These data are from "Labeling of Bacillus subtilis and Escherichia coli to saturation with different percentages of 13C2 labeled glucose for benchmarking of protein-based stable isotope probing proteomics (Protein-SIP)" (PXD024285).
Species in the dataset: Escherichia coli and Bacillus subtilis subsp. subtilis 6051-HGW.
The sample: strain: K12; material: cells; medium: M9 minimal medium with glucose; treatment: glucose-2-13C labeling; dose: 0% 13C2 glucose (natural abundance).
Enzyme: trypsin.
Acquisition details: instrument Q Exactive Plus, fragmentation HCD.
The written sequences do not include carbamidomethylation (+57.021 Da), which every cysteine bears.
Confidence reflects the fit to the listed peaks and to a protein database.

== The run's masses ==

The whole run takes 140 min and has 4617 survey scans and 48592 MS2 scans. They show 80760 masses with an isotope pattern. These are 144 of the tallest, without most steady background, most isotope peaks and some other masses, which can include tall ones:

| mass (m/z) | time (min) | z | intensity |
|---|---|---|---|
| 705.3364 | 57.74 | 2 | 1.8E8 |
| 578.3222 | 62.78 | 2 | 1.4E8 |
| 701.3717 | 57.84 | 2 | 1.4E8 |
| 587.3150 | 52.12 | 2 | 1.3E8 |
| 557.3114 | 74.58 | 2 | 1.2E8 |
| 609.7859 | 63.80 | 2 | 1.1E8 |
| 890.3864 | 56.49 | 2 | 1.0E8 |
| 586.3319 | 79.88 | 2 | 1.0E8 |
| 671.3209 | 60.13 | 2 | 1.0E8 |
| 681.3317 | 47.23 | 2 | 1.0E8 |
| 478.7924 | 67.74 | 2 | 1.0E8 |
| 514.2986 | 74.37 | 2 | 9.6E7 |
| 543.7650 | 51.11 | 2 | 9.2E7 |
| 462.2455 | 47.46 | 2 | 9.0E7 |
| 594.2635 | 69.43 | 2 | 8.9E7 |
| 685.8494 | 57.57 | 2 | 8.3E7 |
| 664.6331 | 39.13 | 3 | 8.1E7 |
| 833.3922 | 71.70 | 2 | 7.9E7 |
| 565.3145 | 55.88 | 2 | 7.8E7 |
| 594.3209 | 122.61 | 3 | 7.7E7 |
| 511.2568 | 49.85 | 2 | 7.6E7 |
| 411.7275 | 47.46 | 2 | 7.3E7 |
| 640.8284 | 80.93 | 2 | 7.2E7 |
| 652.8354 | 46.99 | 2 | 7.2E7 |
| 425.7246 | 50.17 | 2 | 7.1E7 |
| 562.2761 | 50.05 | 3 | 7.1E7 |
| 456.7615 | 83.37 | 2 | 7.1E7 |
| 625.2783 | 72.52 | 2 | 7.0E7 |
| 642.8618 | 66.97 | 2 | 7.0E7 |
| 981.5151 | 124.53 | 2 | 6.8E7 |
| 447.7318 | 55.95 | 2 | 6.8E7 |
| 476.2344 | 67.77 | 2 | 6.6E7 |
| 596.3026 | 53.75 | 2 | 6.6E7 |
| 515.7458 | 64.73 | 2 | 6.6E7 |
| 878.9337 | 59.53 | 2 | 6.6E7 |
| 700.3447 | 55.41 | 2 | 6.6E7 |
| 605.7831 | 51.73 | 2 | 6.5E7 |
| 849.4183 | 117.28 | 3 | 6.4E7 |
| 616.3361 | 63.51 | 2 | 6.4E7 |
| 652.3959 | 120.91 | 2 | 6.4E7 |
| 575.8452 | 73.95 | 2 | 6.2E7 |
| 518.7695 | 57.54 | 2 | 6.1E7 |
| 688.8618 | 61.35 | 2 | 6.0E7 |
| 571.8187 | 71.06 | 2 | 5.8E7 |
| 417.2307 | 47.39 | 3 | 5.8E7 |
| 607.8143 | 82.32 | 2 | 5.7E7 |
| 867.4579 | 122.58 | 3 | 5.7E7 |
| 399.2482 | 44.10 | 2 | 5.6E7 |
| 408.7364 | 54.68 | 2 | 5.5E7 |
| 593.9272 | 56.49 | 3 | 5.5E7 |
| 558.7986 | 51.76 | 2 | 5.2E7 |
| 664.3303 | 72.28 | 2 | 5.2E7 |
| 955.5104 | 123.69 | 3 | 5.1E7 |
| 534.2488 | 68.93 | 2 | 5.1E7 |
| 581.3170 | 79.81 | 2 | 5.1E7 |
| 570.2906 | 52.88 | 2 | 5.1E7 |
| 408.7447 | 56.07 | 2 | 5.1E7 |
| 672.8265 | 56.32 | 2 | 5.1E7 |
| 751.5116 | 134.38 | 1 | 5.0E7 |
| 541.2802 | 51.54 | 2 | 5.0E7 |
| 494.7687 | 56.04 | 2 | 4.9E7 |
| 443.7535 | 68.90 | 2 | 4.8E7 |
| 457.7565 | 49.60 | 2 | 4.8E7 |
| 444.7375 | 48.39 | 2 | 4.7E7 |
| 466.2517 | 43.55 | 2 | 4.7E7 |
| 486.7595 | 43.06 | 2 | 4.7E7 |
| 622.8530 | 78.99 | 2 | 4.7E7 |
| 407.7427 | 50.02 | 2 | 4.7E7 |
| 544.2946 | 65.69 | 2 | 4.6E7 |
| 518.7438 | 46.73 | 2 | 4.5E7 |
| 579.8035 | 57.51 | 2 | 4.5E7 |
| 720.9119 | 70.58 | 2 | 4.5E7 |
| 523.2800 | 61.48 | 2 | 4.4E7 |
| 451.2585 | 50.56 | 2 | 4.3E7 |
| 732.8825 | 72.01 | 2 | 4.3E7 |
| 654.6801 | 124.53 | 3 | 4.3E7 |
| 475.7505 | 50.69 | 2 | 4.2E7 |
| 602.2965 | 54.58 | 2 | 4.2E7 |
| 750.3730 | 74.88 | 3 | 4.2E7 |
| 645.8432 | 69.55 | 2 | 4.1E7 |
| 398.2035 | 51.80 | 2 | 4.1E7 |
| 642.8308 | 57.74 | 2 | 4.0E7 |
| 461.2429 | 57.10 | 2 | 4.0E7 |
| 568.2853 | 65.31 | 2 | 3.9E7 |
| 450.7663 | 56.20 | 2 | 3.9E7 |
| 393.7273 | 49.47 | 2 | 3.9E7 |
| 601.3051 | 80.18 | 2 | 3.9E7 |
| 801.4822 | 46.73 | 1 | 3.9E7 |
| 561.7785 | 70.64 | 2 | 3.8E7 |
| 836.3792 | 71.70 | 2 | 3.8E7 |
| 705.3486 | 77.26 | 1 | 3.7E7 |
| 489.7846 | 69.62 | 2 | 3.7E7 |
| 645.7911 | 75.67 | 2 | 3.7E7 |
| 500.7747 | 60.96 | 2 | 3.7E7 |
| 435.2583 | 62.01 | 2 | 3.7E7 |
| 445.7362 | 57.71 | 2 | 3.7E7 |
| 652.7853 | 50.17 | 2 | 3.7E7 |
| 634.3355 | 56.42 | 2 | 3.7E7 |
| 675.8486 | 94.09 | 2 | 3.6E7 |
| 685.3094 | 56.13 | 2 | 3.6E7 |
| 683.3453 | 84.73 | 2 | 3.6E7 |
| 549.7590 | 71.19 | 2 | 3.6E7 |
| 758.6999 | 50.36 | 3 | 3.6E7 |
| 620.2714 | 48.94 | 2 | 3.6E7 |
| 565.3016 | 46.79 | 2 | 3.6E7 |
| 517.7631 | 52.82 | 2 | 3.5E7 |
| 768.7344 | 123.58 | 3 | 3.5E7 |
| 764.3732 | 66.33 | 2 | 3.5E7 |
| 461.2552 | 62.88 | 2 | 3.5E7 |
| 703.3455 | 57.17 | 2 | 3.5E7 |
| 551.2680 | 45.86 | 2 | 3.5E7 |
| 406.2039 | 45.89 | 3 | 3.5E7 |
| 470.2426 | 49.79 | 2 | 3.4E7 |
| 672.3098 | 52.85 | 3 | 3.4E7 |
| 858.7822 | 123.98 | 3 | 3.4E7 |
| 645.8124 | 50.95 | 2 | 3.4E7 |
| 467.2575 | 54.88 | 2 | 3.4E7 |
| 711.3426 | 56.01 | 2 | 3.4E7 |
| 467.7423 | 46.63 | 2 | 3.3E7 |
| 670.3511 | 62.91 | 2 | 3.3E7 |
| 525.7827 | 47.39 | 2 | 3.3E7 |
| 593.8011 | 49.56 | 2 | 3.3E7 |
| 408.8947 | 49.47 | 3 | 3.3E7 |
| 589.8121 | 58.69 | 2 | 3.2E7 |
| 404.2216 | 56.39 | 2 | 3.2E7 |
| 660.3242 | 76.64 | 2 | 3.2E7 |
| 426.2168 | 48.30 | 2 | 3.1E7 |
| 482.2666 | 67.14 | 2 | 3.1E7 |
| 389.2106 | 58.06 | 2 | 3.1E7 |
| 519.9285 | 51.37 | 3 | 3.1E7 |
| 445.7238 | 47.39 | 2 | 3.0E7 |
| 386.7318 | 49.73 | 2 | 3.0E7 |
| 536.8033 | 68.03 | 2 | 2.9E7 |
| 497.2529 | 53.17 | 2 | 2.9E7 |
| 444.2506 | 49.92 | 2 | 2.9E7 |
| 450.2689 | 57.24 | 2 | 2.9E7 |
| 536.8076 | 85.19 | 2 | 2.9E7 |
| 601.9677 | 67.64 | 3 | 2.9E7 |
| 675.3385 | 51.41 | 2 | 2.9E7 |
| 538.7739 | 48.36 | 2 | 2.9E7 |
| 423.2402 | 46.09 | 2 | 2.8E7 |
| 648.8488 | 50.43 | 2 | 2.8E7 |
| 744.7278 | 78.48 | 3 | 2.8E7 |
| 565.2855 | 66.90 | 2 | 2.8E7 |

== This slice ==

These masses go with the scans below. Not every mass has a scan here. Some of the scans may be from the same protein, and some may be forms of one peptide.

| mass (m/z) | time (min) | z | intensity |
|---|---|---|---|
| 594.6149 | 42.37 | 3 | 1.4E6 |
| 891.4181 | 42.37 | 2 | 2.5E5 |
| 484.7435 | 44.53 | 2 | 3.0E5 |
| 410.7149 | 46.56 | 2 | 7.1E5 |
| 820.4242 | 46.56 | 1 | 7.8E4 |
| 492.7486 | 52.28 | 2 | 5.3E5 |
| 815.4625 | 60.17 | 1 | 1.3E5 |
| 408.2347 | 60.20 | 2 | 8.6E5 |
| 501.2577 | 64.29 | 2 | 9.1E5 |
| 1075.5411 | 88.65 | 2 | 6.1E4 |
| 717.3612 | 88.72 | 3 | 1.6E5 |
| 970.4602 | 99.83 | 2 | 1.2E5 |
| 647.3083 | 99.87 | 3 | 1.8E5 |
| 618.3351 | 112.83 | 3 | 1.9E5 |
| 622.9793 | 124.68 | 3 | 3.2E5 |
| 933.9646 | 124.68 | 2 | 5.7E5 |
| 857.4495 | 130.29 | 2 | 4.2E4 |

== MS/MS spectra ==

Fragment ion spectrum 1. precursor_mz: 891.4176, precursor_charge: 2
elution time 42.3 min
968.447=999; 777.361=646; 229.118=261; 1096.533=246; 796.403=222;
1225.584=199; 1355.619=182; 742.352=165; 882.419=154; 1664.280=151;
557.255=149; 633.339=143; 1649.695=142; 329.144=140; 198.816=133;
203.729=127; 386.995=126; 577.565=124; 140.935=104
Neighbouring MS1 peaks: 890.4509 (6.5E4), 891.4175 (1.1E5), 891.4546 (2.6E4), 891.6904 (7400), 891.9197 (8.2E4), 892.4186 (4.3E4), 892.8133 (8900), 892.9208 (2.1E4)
Annotation:
y(6)	633.34
y(7) +Y	796.40
y(9) +GD	968.45
y(10) +K	1096.53
y(11) +E	1225.58
y(14)++ +AQE	777.36
b(2) +VE	229.12
b(5) +AQE	557.26
precursor-H2O++	882.42
EAQ internal	329.14
Call: VEAQEEKGDYNSGTVR
Chance of being right: 0.90
Lower-ranked matches: -
Protein: Amino-acid acetyltransferase (argA, P0A6C7)

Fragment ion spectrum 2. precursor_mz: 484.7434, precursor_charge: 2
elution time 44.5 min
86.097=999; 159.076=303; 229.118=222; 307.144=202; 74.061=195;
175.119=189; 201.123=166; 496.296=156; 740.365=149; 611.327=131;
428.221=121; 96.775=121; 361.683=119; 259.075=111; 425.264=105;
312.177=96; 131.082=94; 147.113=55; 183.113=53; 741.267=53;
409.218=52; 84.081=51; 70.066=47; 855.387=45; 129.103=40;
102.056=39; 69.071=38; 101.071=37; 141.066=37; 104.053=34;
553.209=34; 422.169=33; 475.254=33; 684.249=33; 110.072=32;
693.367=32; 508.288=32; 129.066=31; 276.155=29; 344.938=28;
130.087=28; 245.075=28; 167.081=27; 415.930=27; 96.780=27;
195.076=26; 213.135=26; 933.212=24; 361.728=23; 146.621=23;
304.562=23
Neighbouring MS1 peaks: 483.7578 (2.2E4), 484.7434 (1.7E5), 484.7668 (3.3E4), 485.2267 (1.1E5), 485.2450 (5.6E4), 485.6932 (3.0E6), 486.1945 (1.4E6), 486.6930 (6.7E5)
Annotation:
y(1) +R	175.12
y(2) +H	312.18
y(3) +I	425.26
y(4) +A	496.30
y(5) +D	611.33
y(6) +E	740.37
y(7) +D	855.39
b(2) +ID	229.12
y(6)-H2O++	361.68
a(2)	201.12
DE internal	245.08
imm(L/I)	86.10
imm(E)	102.06
imm(H)	110.07
Call: IDEDAIHR
Chance of being right: 0.99
Lower-ranked matches: -
Protein: Amino-acid acetyltransferase (argA, P0A6C7)
Further peaks fit a co-eluting peptide: TGAGMMDCK/2 at m/z 485.69, with y(1) 147.11, b(2) 159.08, y(2) 307.14, y(3) 422.17, y(4) 553.21, y(5) 684.25, y(6) 741.27

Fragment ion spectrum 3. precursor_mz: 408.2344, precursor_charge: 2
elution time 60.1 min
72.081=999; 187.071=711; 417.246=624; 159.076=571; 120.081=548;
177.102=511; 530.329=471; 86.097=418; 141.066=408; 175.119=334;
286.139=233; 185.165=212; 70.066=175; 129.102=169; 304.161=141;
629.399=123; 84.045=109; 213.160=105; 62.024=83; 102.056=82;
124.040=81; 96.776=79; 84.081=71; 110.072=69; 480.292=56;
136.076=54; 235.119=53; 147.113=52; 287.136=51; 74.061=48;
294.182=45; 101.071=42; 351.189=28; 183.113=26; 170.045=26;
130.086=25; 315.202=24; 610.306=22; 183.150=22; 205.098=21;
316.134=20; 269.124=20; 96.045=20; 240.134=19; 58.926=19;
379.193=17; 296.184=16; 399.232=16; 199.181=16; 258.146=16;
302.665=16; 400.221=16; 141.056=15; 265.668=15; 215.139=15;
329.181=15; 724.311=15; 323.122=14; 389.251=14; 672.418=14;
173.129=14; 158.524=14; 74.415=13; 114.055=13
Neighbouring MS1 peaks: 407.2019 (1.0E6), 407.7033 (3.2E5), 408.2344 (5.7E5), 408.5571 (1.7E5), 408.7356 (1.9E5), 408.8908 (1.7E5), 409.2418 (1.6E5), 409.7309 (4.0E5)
Annotation:
y(1) +R	175.12
y(2) +E	304.16
y(3) +L	417.25
y(4) +L	530.33
y(4)++	265.67
y(5) +V	629.40
y(5)++	315.20
b(2) +GE	187.07
b(3) +V	286.14
y(2)-NH3	287.14
y(3)-NH3	400.22
a(2)	159.08
a(3)	258.15
precursor-H2O++	399.23
VL-CO internal	185.17
VL internal	213.16
imm(V)	72.08
imm(E-H2O)	84.05
imm(L/I)	86.10
imm(E)	102.06
Call: GEVLLER
Chance of being right: 0.99
Lower-ranked matches: -
Protein: Amino-acid acetyltransferase (argA, P0A6C7)

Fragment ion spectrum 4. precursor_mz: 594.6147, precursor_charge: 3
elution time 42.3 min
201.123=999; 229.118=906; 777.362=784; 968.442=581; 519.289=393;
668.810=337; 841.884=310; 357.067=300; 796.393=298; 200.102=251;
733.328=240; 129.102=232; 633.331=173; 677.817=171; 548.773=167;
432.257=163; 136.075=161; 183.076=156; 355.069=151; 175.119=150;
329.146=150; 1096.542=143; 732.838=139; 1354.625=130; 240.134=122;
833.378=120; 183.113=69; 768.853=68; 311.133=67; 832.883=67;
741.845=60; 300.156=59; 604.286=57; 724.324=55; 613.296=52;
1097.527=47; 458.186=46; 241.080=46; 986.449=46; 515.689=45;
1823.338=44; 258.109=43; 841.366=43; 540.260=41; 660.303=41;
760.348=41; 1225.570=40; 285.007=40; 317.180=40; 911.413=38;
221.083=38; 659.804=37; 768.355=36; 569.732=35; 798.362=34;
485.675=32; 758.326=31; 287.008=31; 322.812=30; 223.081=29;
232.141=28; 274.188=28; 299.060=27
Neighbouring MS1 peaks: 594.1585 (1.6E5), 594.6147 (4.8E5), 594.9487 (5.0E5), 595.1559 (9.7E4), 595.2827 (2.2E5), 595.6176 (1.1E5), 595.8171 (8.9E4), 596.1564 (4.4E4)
The same neutral mass as scan 1, in a different charge state and at about the same time. Recurring here: that scan's b(2), y(6), y(7), y(9), y(10), y(11) and y(14)++.
Annotation:
y(1) +R	175.12
y(2) +V	274.19
y(4) +GT	432.26
y(5) +S	519.29
y(6) +N	633.33
y(7) +Y	796.39
y(8) +D	911.41
y(9) +G	968.44
y(10) +K	1096.54
y(10)++	548.77
y(11) +E	1225.57
y(11)++	613.30
y(12) +E	1354.63
y(12)++	677.82
y(13)++ +Q	741.85
y(14)++ +A	777.36
y(15)++ +E	841.88
b(2) +VE	229.12
b(3) +A	300.16
b(9)	986.45
y(10)-NH3++	540.26
y(11)-H2O++	604.29
y(12)-H2O++	668.81
y(13)-H2O++	732.84
y(13)-NH3++	733.33
y(14)-H2O++	768.36
y(14)-NH3++	768.85
y(15)-H2O++	832.88
y(15)-NH3++	833.38
a(2)	201.12
AQ internal	200.10
QE internal	258.11
EAQ-H2O internal	311.13
EAQ internal	329.15
EAQE internal	458.19
imm(Y)	136.08
Call: VEAQEEKGDYNSGTVR
Chance of being right: 0.99
Lower-ranked matches: -
Protein: Amino-acid acetyltransferase (argA, P0A6C7)

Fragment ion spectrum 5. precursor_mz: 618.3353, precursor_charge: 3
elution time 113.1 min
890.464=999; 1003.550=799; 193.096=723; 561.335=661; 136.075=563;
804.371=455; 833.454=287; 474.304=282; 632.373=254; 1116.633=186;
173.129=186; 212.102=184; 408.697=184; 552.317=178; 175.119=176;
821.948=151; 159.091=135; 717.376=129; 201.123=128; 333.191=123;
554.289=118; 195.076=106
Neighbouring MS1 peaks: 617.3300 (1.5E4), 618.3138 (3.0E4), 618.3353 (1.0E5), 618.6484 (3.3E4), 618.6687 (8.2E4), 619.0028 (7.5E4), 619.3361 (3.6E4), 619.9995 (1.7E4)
Annotation:
y(1) +R	175.12
y(4) +SVI	474.30
y(5) +S	561.34
y(6) +A	632.37
y(8) +SN	833.45
y(9) +G	890.46
y(10) +L	1003.55
y(11) +L	1116.63
b(2) +NP	212.10
b(11)++	554.29
b(2)-NH3	195.08
SI-CO internal	173.13
SI internal	201.12
Call: NPSISTHLLGSNASSVIR
Chance of being right: 0.99
Lower-ranked matches: -
Protein: Universal stress protein G (uspG, Q8XBT3)

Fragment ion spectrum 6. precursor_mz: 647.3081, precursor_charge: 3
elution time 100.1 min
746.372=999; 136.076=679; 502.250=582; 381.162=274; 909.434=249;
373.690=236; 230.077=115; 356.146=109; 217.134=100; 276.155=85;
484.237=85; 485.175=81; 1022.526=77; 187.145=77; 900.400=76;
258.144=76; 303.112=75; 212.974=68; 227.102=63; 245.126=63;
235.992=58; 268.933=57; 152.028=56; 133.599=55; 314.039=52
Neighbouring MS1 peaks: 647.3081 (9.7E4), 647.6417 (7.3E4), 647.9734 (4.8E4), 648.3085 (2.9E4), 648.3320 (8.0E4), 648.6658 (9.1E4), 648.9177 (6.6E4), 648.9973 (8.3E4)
Annotation:
y(2) +EK	276.16
y(4) +PE	502.25
y(6) +PF	746.37
y(6)++	373.69
y(7) +Y	909.43
y(8) +L	1022.53
b(2) +DN	230.08
y(2)-H2O	258.14
y(4)-H2O	484.24
PF-CO internal	217.13
PE internal	227.10
PF internal	245.13
ACA internal	303.11
PEE internal	356.15
imm(Y)	136.08
Call: DNTTIACAALYPFPEEK
Chance of being right: 0.90
Lower-ranked matches: -
Protein: Amino-acid acetyltransferase (argA, P0A6C7)

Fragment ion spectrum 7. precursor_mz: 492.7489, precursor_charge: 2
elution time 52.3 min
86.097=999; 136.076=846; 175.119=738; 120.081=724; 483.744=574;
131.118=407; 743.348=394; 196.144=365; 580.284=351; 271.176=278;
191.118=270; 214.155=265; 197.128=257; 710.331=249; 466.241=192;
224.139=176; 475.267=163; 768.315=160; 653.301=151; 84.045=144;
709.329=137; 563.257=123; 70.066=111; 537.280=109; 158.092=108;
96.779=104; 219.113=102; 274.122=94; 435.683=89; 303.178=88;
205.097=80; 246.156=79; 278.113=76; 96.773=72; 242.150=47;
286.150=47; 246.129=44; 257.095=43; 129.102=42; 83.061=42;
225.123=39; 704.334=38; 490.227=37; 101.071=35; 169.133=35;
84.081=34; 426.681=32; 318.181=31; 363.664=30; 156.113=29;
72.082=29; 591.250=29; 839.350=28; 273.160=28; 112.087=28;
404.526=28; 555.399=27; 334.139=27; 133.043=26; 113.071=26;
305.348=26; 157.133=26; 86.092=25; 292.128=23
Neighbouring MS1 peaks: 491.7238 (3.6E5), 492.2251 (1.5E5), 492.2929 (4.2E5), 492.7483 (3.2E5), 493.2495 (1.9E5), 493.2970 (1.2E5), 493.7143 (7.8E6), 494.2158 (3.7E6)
Annotation:
y(1) +R	175.12
y(2) +Q	303.18
y(3) +Y	466.24
y(4) +N	580.28
y(5) +Y	743.35
b(2) +QL	242.15
y(1)-NH3	158.09
y(2)-NH3	286.15
y(4)-NH3	563.26
y(5)-NH3++	363.66
b(2)-H2O	224.14
b(2)-NH3	225.12
a(1)	101.07
a(2)	214.16
precursor-H2O++	483.74
YN internal	278.11
YQ internal	292.13
imm(Q-NH3)	84.05
imm(L/I)	86.10
imm(R-NH3)	112.09
imm(Y)	136.08
Call: QLYNYQR
Chance of being right: 0.99
Lower-ranked matches: -
Protein: Amino-acid acetyltransferase (argA, P0A6C7)
Further peaks fit a co-eluting peptide: FADYDEAR/2 at m/z 493.71, with b(2) 219.11, y(2) 246.16, b(3) 334.14, y(4) 490.23, y(6) 768.32, y(7) 839.35

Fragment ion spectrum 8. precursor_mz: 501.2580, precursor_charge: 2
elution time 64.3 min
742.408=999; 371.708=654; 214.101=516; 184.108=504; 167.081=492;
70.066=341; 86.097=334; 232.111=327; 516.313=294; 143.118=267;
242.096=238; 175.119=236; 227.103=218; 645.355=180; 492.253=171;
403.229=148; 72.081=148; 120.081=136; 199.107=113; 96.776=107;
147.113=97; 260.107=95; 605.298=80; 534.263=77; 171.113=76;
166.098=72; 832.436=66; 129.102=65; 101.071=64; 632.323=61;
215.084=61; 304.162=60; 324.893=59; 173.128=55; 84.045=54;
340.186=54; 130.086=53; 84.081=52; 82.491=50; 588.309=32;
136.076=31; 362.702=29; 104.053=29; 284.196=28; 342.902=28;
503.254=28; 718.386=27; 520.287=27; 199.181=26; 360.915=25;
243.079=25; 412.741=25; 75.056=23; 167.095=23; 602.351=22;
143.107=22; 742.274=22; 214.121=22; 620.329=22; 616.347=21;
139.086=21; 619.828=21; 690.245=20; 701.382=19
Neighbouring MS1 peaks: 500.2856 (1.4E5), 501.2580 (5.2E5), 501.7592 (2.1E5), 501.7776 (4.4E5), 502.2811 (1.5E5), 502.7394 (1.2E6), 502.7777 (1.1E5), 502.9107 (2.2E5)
Annotation:
y(1) +R	175.12
y(2) +E	304.16
y(3) +V	403.23
y(4) +I	516.31
y(5) +E	645.36
y(6) +P	742.41
y(6)++	371.71
b(2) +QM	260.11
y(6)-H2O++	362.70
b(2)-H2O	242.10
b(2)-NH3	243.08
a(1)	101.07
a(2)	232.11
precursor-H2O++	492.25
PE-CO internal	199.11
PE internal	227.10
PEI internal	340.19
imm(P)	70.07
imm(V)	72.08
imm(E-H2O)	84.05
imm(L/I)	86.10
imm(M)	104.05
Call: QMPEIVER
Chance of being right: 0.99
Lower-ranked matches: -
Protein: DNA gyrase subunit B (gyrB, P0AES7)
Further peaks fit a co-eluting peptide: GIILAGGSGTR/2 at m/z 501.29, with b(2) 171.11, b(3) 284.20, y(6) 534.26, y(7) 605.30, y(8) 718.39

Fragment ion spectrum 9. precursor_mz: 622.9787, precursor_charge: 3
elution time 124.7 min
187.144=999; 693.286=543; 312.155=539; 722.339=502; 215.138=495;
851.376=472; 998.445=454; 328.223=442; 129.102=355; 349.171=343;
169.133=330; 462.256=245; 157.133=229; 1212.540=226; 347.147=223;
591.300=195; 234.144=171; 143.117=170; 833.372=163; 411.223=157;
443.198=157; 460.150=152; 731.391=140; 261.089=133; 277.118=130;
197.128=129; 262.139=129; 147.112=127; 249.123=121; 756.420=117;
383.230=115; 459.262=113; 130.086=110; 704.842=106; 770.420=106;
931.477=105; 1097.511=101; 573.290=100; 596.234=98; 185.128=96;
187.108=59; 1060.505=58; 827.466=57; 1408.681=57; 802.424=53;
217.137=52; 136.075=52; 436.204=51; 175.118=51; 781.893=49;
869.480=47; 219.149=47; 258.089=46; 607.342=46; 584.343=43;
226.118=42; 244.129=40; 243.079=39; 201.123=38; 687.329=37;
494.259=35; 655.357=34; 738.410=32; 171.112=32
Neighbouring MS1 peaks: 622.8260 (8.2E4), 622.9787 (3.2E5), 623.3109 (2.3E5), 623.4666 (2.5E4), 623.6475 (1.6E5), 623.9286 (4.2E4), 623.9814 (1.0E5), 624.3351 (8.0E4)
Annotation:
y(1) +K	147.11
y(2) +D	262.14
y(3) +S	349.17
y(4) +L	462.26
y(5) +E	591.30
y(6) +M	722.34
y(7) +E	851.38
y(8) +F	998.45
y(9) +V	1097.51
y(10) +D	1212.54
y(12) +PV	1408.68
y(12)++	704.84
b(2) +TI	215.14
b(3) +I	328.22
b(4) +M	459.26
b(7) +PVD	770.42
b(8) +V	869.48
y(1)-H2O	129.10
y(1)-NH3	130.09
y(2)-H2O	244.13
y(5)-H2O	573.29
y(7)-H2O	833.37
b(2)-H2O	197.13
a(2)	187.14
LS internal	201.12
EM-H2O internal	243.08
FE-CO internal	249.12
EM internal	261.09
FE internal	277.12
PVD internal	312.16
PVDV internal	411.22
MPVD internal	443.20
PVDVFE internal	687.33
Call: TIIMPVDVFEMELSDK
Chance of being right: 0.99
Lower-ranked matches: -
Protein: Universal stress protein G (uspG, Q8XBT3)

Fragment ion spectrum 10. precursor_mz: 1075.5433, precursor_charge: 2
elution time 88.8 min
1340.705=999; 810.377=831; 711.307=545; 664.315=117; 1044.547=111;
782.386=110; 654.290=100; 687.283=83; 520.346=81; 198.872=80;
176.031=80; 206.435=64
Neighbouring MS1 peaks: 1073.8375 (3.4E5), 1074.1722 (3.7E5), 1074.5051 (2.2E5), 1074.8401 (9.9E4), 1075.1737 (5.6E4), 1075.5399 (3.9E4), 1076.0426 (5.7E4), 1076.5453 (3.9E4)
Annotation:
y(6)	664.32
y(10)	1044.55
y(13) +PQA	1340.71
b(5)	654.29
b(6) +G	711.31
b(7) +V	810.38
a(7)	782.39
Call: [-17.0265]-QIYEHGVPQAPLAVTGETEK
Chance of being right: 0.90
Lower-ranked matches: -
Protein: DNA gyrase subunit B (gyrB, P0AES7)

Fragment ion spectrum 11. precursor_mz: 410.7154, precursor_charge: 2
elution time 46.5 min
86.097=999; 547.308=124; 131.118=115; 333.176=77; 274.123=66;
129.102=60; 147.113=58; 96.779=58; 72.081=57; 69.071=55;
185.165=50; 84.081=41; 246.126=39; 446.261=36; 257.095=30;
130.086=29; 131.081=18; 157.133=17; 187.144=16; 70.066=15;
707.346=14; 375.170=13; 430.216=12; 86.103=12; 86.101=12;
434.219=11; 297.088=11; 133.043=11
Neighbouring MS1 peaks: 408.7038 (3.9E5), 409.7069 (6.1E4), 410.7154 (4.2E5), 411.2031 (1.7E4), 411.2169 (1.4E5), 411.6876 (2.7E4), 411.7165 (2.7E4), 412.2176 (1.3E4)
Annotation:
y(1) +K	147.11
y(3) +GE	333.18
y(4) +L	446.26
y(5) +T	547.31
y(6) +C	707.35
b(2) +IC	274.12
b(3) +T	375.17
y(1)-H2O	129.10
y(1)-NH3	130.09
a(2)	246.13
imm(K-NH3)	84.08
imm(L/I)	86.10
imm(C(cam))	133.04
Call: ICTLGEK
Chance of being right: 0.99
Lower-ranked matches: -
Protein: DNA gyrase subunit B (gyrB, P0AES7)

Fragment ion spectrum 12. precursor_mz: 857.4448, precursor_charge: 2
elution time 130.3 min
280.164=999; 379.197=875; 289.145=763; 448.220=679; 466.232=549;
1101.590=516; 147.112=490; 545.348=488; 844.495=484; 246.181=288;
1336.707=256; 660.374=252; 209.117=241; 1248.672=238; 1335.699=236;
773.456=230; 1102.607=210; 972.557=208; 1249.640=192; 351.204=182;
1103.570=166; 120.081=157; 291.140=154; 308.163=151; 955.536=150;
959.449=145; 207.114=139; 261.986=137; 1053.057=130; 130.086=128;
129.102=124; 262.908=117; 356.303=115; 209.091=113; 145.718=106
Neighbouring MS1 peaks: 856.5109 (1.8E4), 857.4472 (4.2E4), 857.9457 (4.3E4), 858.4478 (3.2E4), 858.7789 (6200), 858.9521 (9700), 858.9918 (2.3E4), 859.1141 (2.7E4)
Annotation:
y(1) +K	147.11
y(2) +V	246.18
y(4) +WL	545.35
y(5) +D	660.37
y(6) +L	773.46
y(7) +A	844.50
y(8) +Q	972.56
y(9) +E	1101.59
y(10) +F	1248.67
y(11) +S	1335.70
b(2) +[-17.0265]-QP	209.09
b(3) +V	308.16
b(4) +A	379.20
b(5) +S	466.23
y(1)-H2O	129.10
y(1)-NH3	130.09
y(8)-NH3	955.54
b(5)-H2O	448.22
a(3)	280.16
a(4)	351.20
imm(F)	120.08
y(11) 13C	1336.71
Call: [-17.0265]-QPVASFEQALDWLVK
Chance of being right: 0.99
Lower-ranked matches: -
Protein: DNA gyrase subunit B (gyrB, P0AES7)

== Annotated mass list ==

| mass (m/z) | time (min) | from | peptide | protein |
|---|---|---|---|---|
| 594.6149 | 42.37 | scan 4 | VEAQEEKGDYNSGTVR | argA |
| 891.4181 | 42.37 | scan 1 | VEAQEEKGDYNSGTVR | argA |
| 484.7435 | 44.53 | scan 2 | IDEDAIHR | argA |
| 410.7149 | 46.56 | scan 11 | ICTLGEK | gyrB |
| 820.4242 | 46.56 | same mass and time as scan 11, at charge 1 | ICTLGEK | gyrB |
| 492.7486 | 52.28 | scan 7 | QLYNYQR | argA |
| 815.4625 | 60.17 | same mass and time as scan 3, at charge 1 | GEVLLER | argA |
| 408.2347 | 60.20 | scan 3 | GEVLLER | argA |
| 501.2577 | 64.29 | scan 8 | QMPEIVER | gyrB |
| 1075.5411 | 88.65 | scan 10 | [-17.0265]-QIYEHGVPQAPLAVTGETEK | gyrB |
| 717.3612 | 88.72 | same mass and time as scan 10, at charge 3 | [-17.0265]-QIYEHGVPQAPLAVTGETEK | gyrB |
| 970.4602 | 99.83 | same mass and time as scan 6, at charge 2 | DNTTIACAALYPFPEEK | argA |
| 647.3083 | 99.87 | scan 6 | DNTTIACAALYPFPEEK | argA |
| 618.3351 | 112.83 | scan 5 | NPSISTHLLGSNASSVIR | uspG |
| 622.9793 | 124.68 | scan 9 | TIIMPVDVFEMELSDK | uspG |
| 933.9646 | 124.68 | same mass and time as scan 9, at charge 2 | TIIMPVDVFEMELSDK | uspG |
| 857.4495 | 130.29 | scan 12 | [-17.0265]-QPVASFEQALDWLVK | gyrB |

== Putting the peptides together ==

- Scans 1, 2, 3, 4, 6 and 7: 5 peptides of Amino-acid acetyltransferase (argA, P0A6C7). These scans cover residues 156-163, 234-249, 343-359, 378-384 and 427-433 of its 443 residues.
- Scans 5 and 9: 2 peptides of Universal stress protein G (uspG, Q8XBT3). These scans cover residues 4-19 and 115-132 of its 142 residues.
- Scans 8, 10, 11 and 12: 4 peptides of DNA gyrase subunit B (gyrB, P0AES7). These scans cover residues 143-162, 517-524, 690-696 and 714-728 of its 804 residues.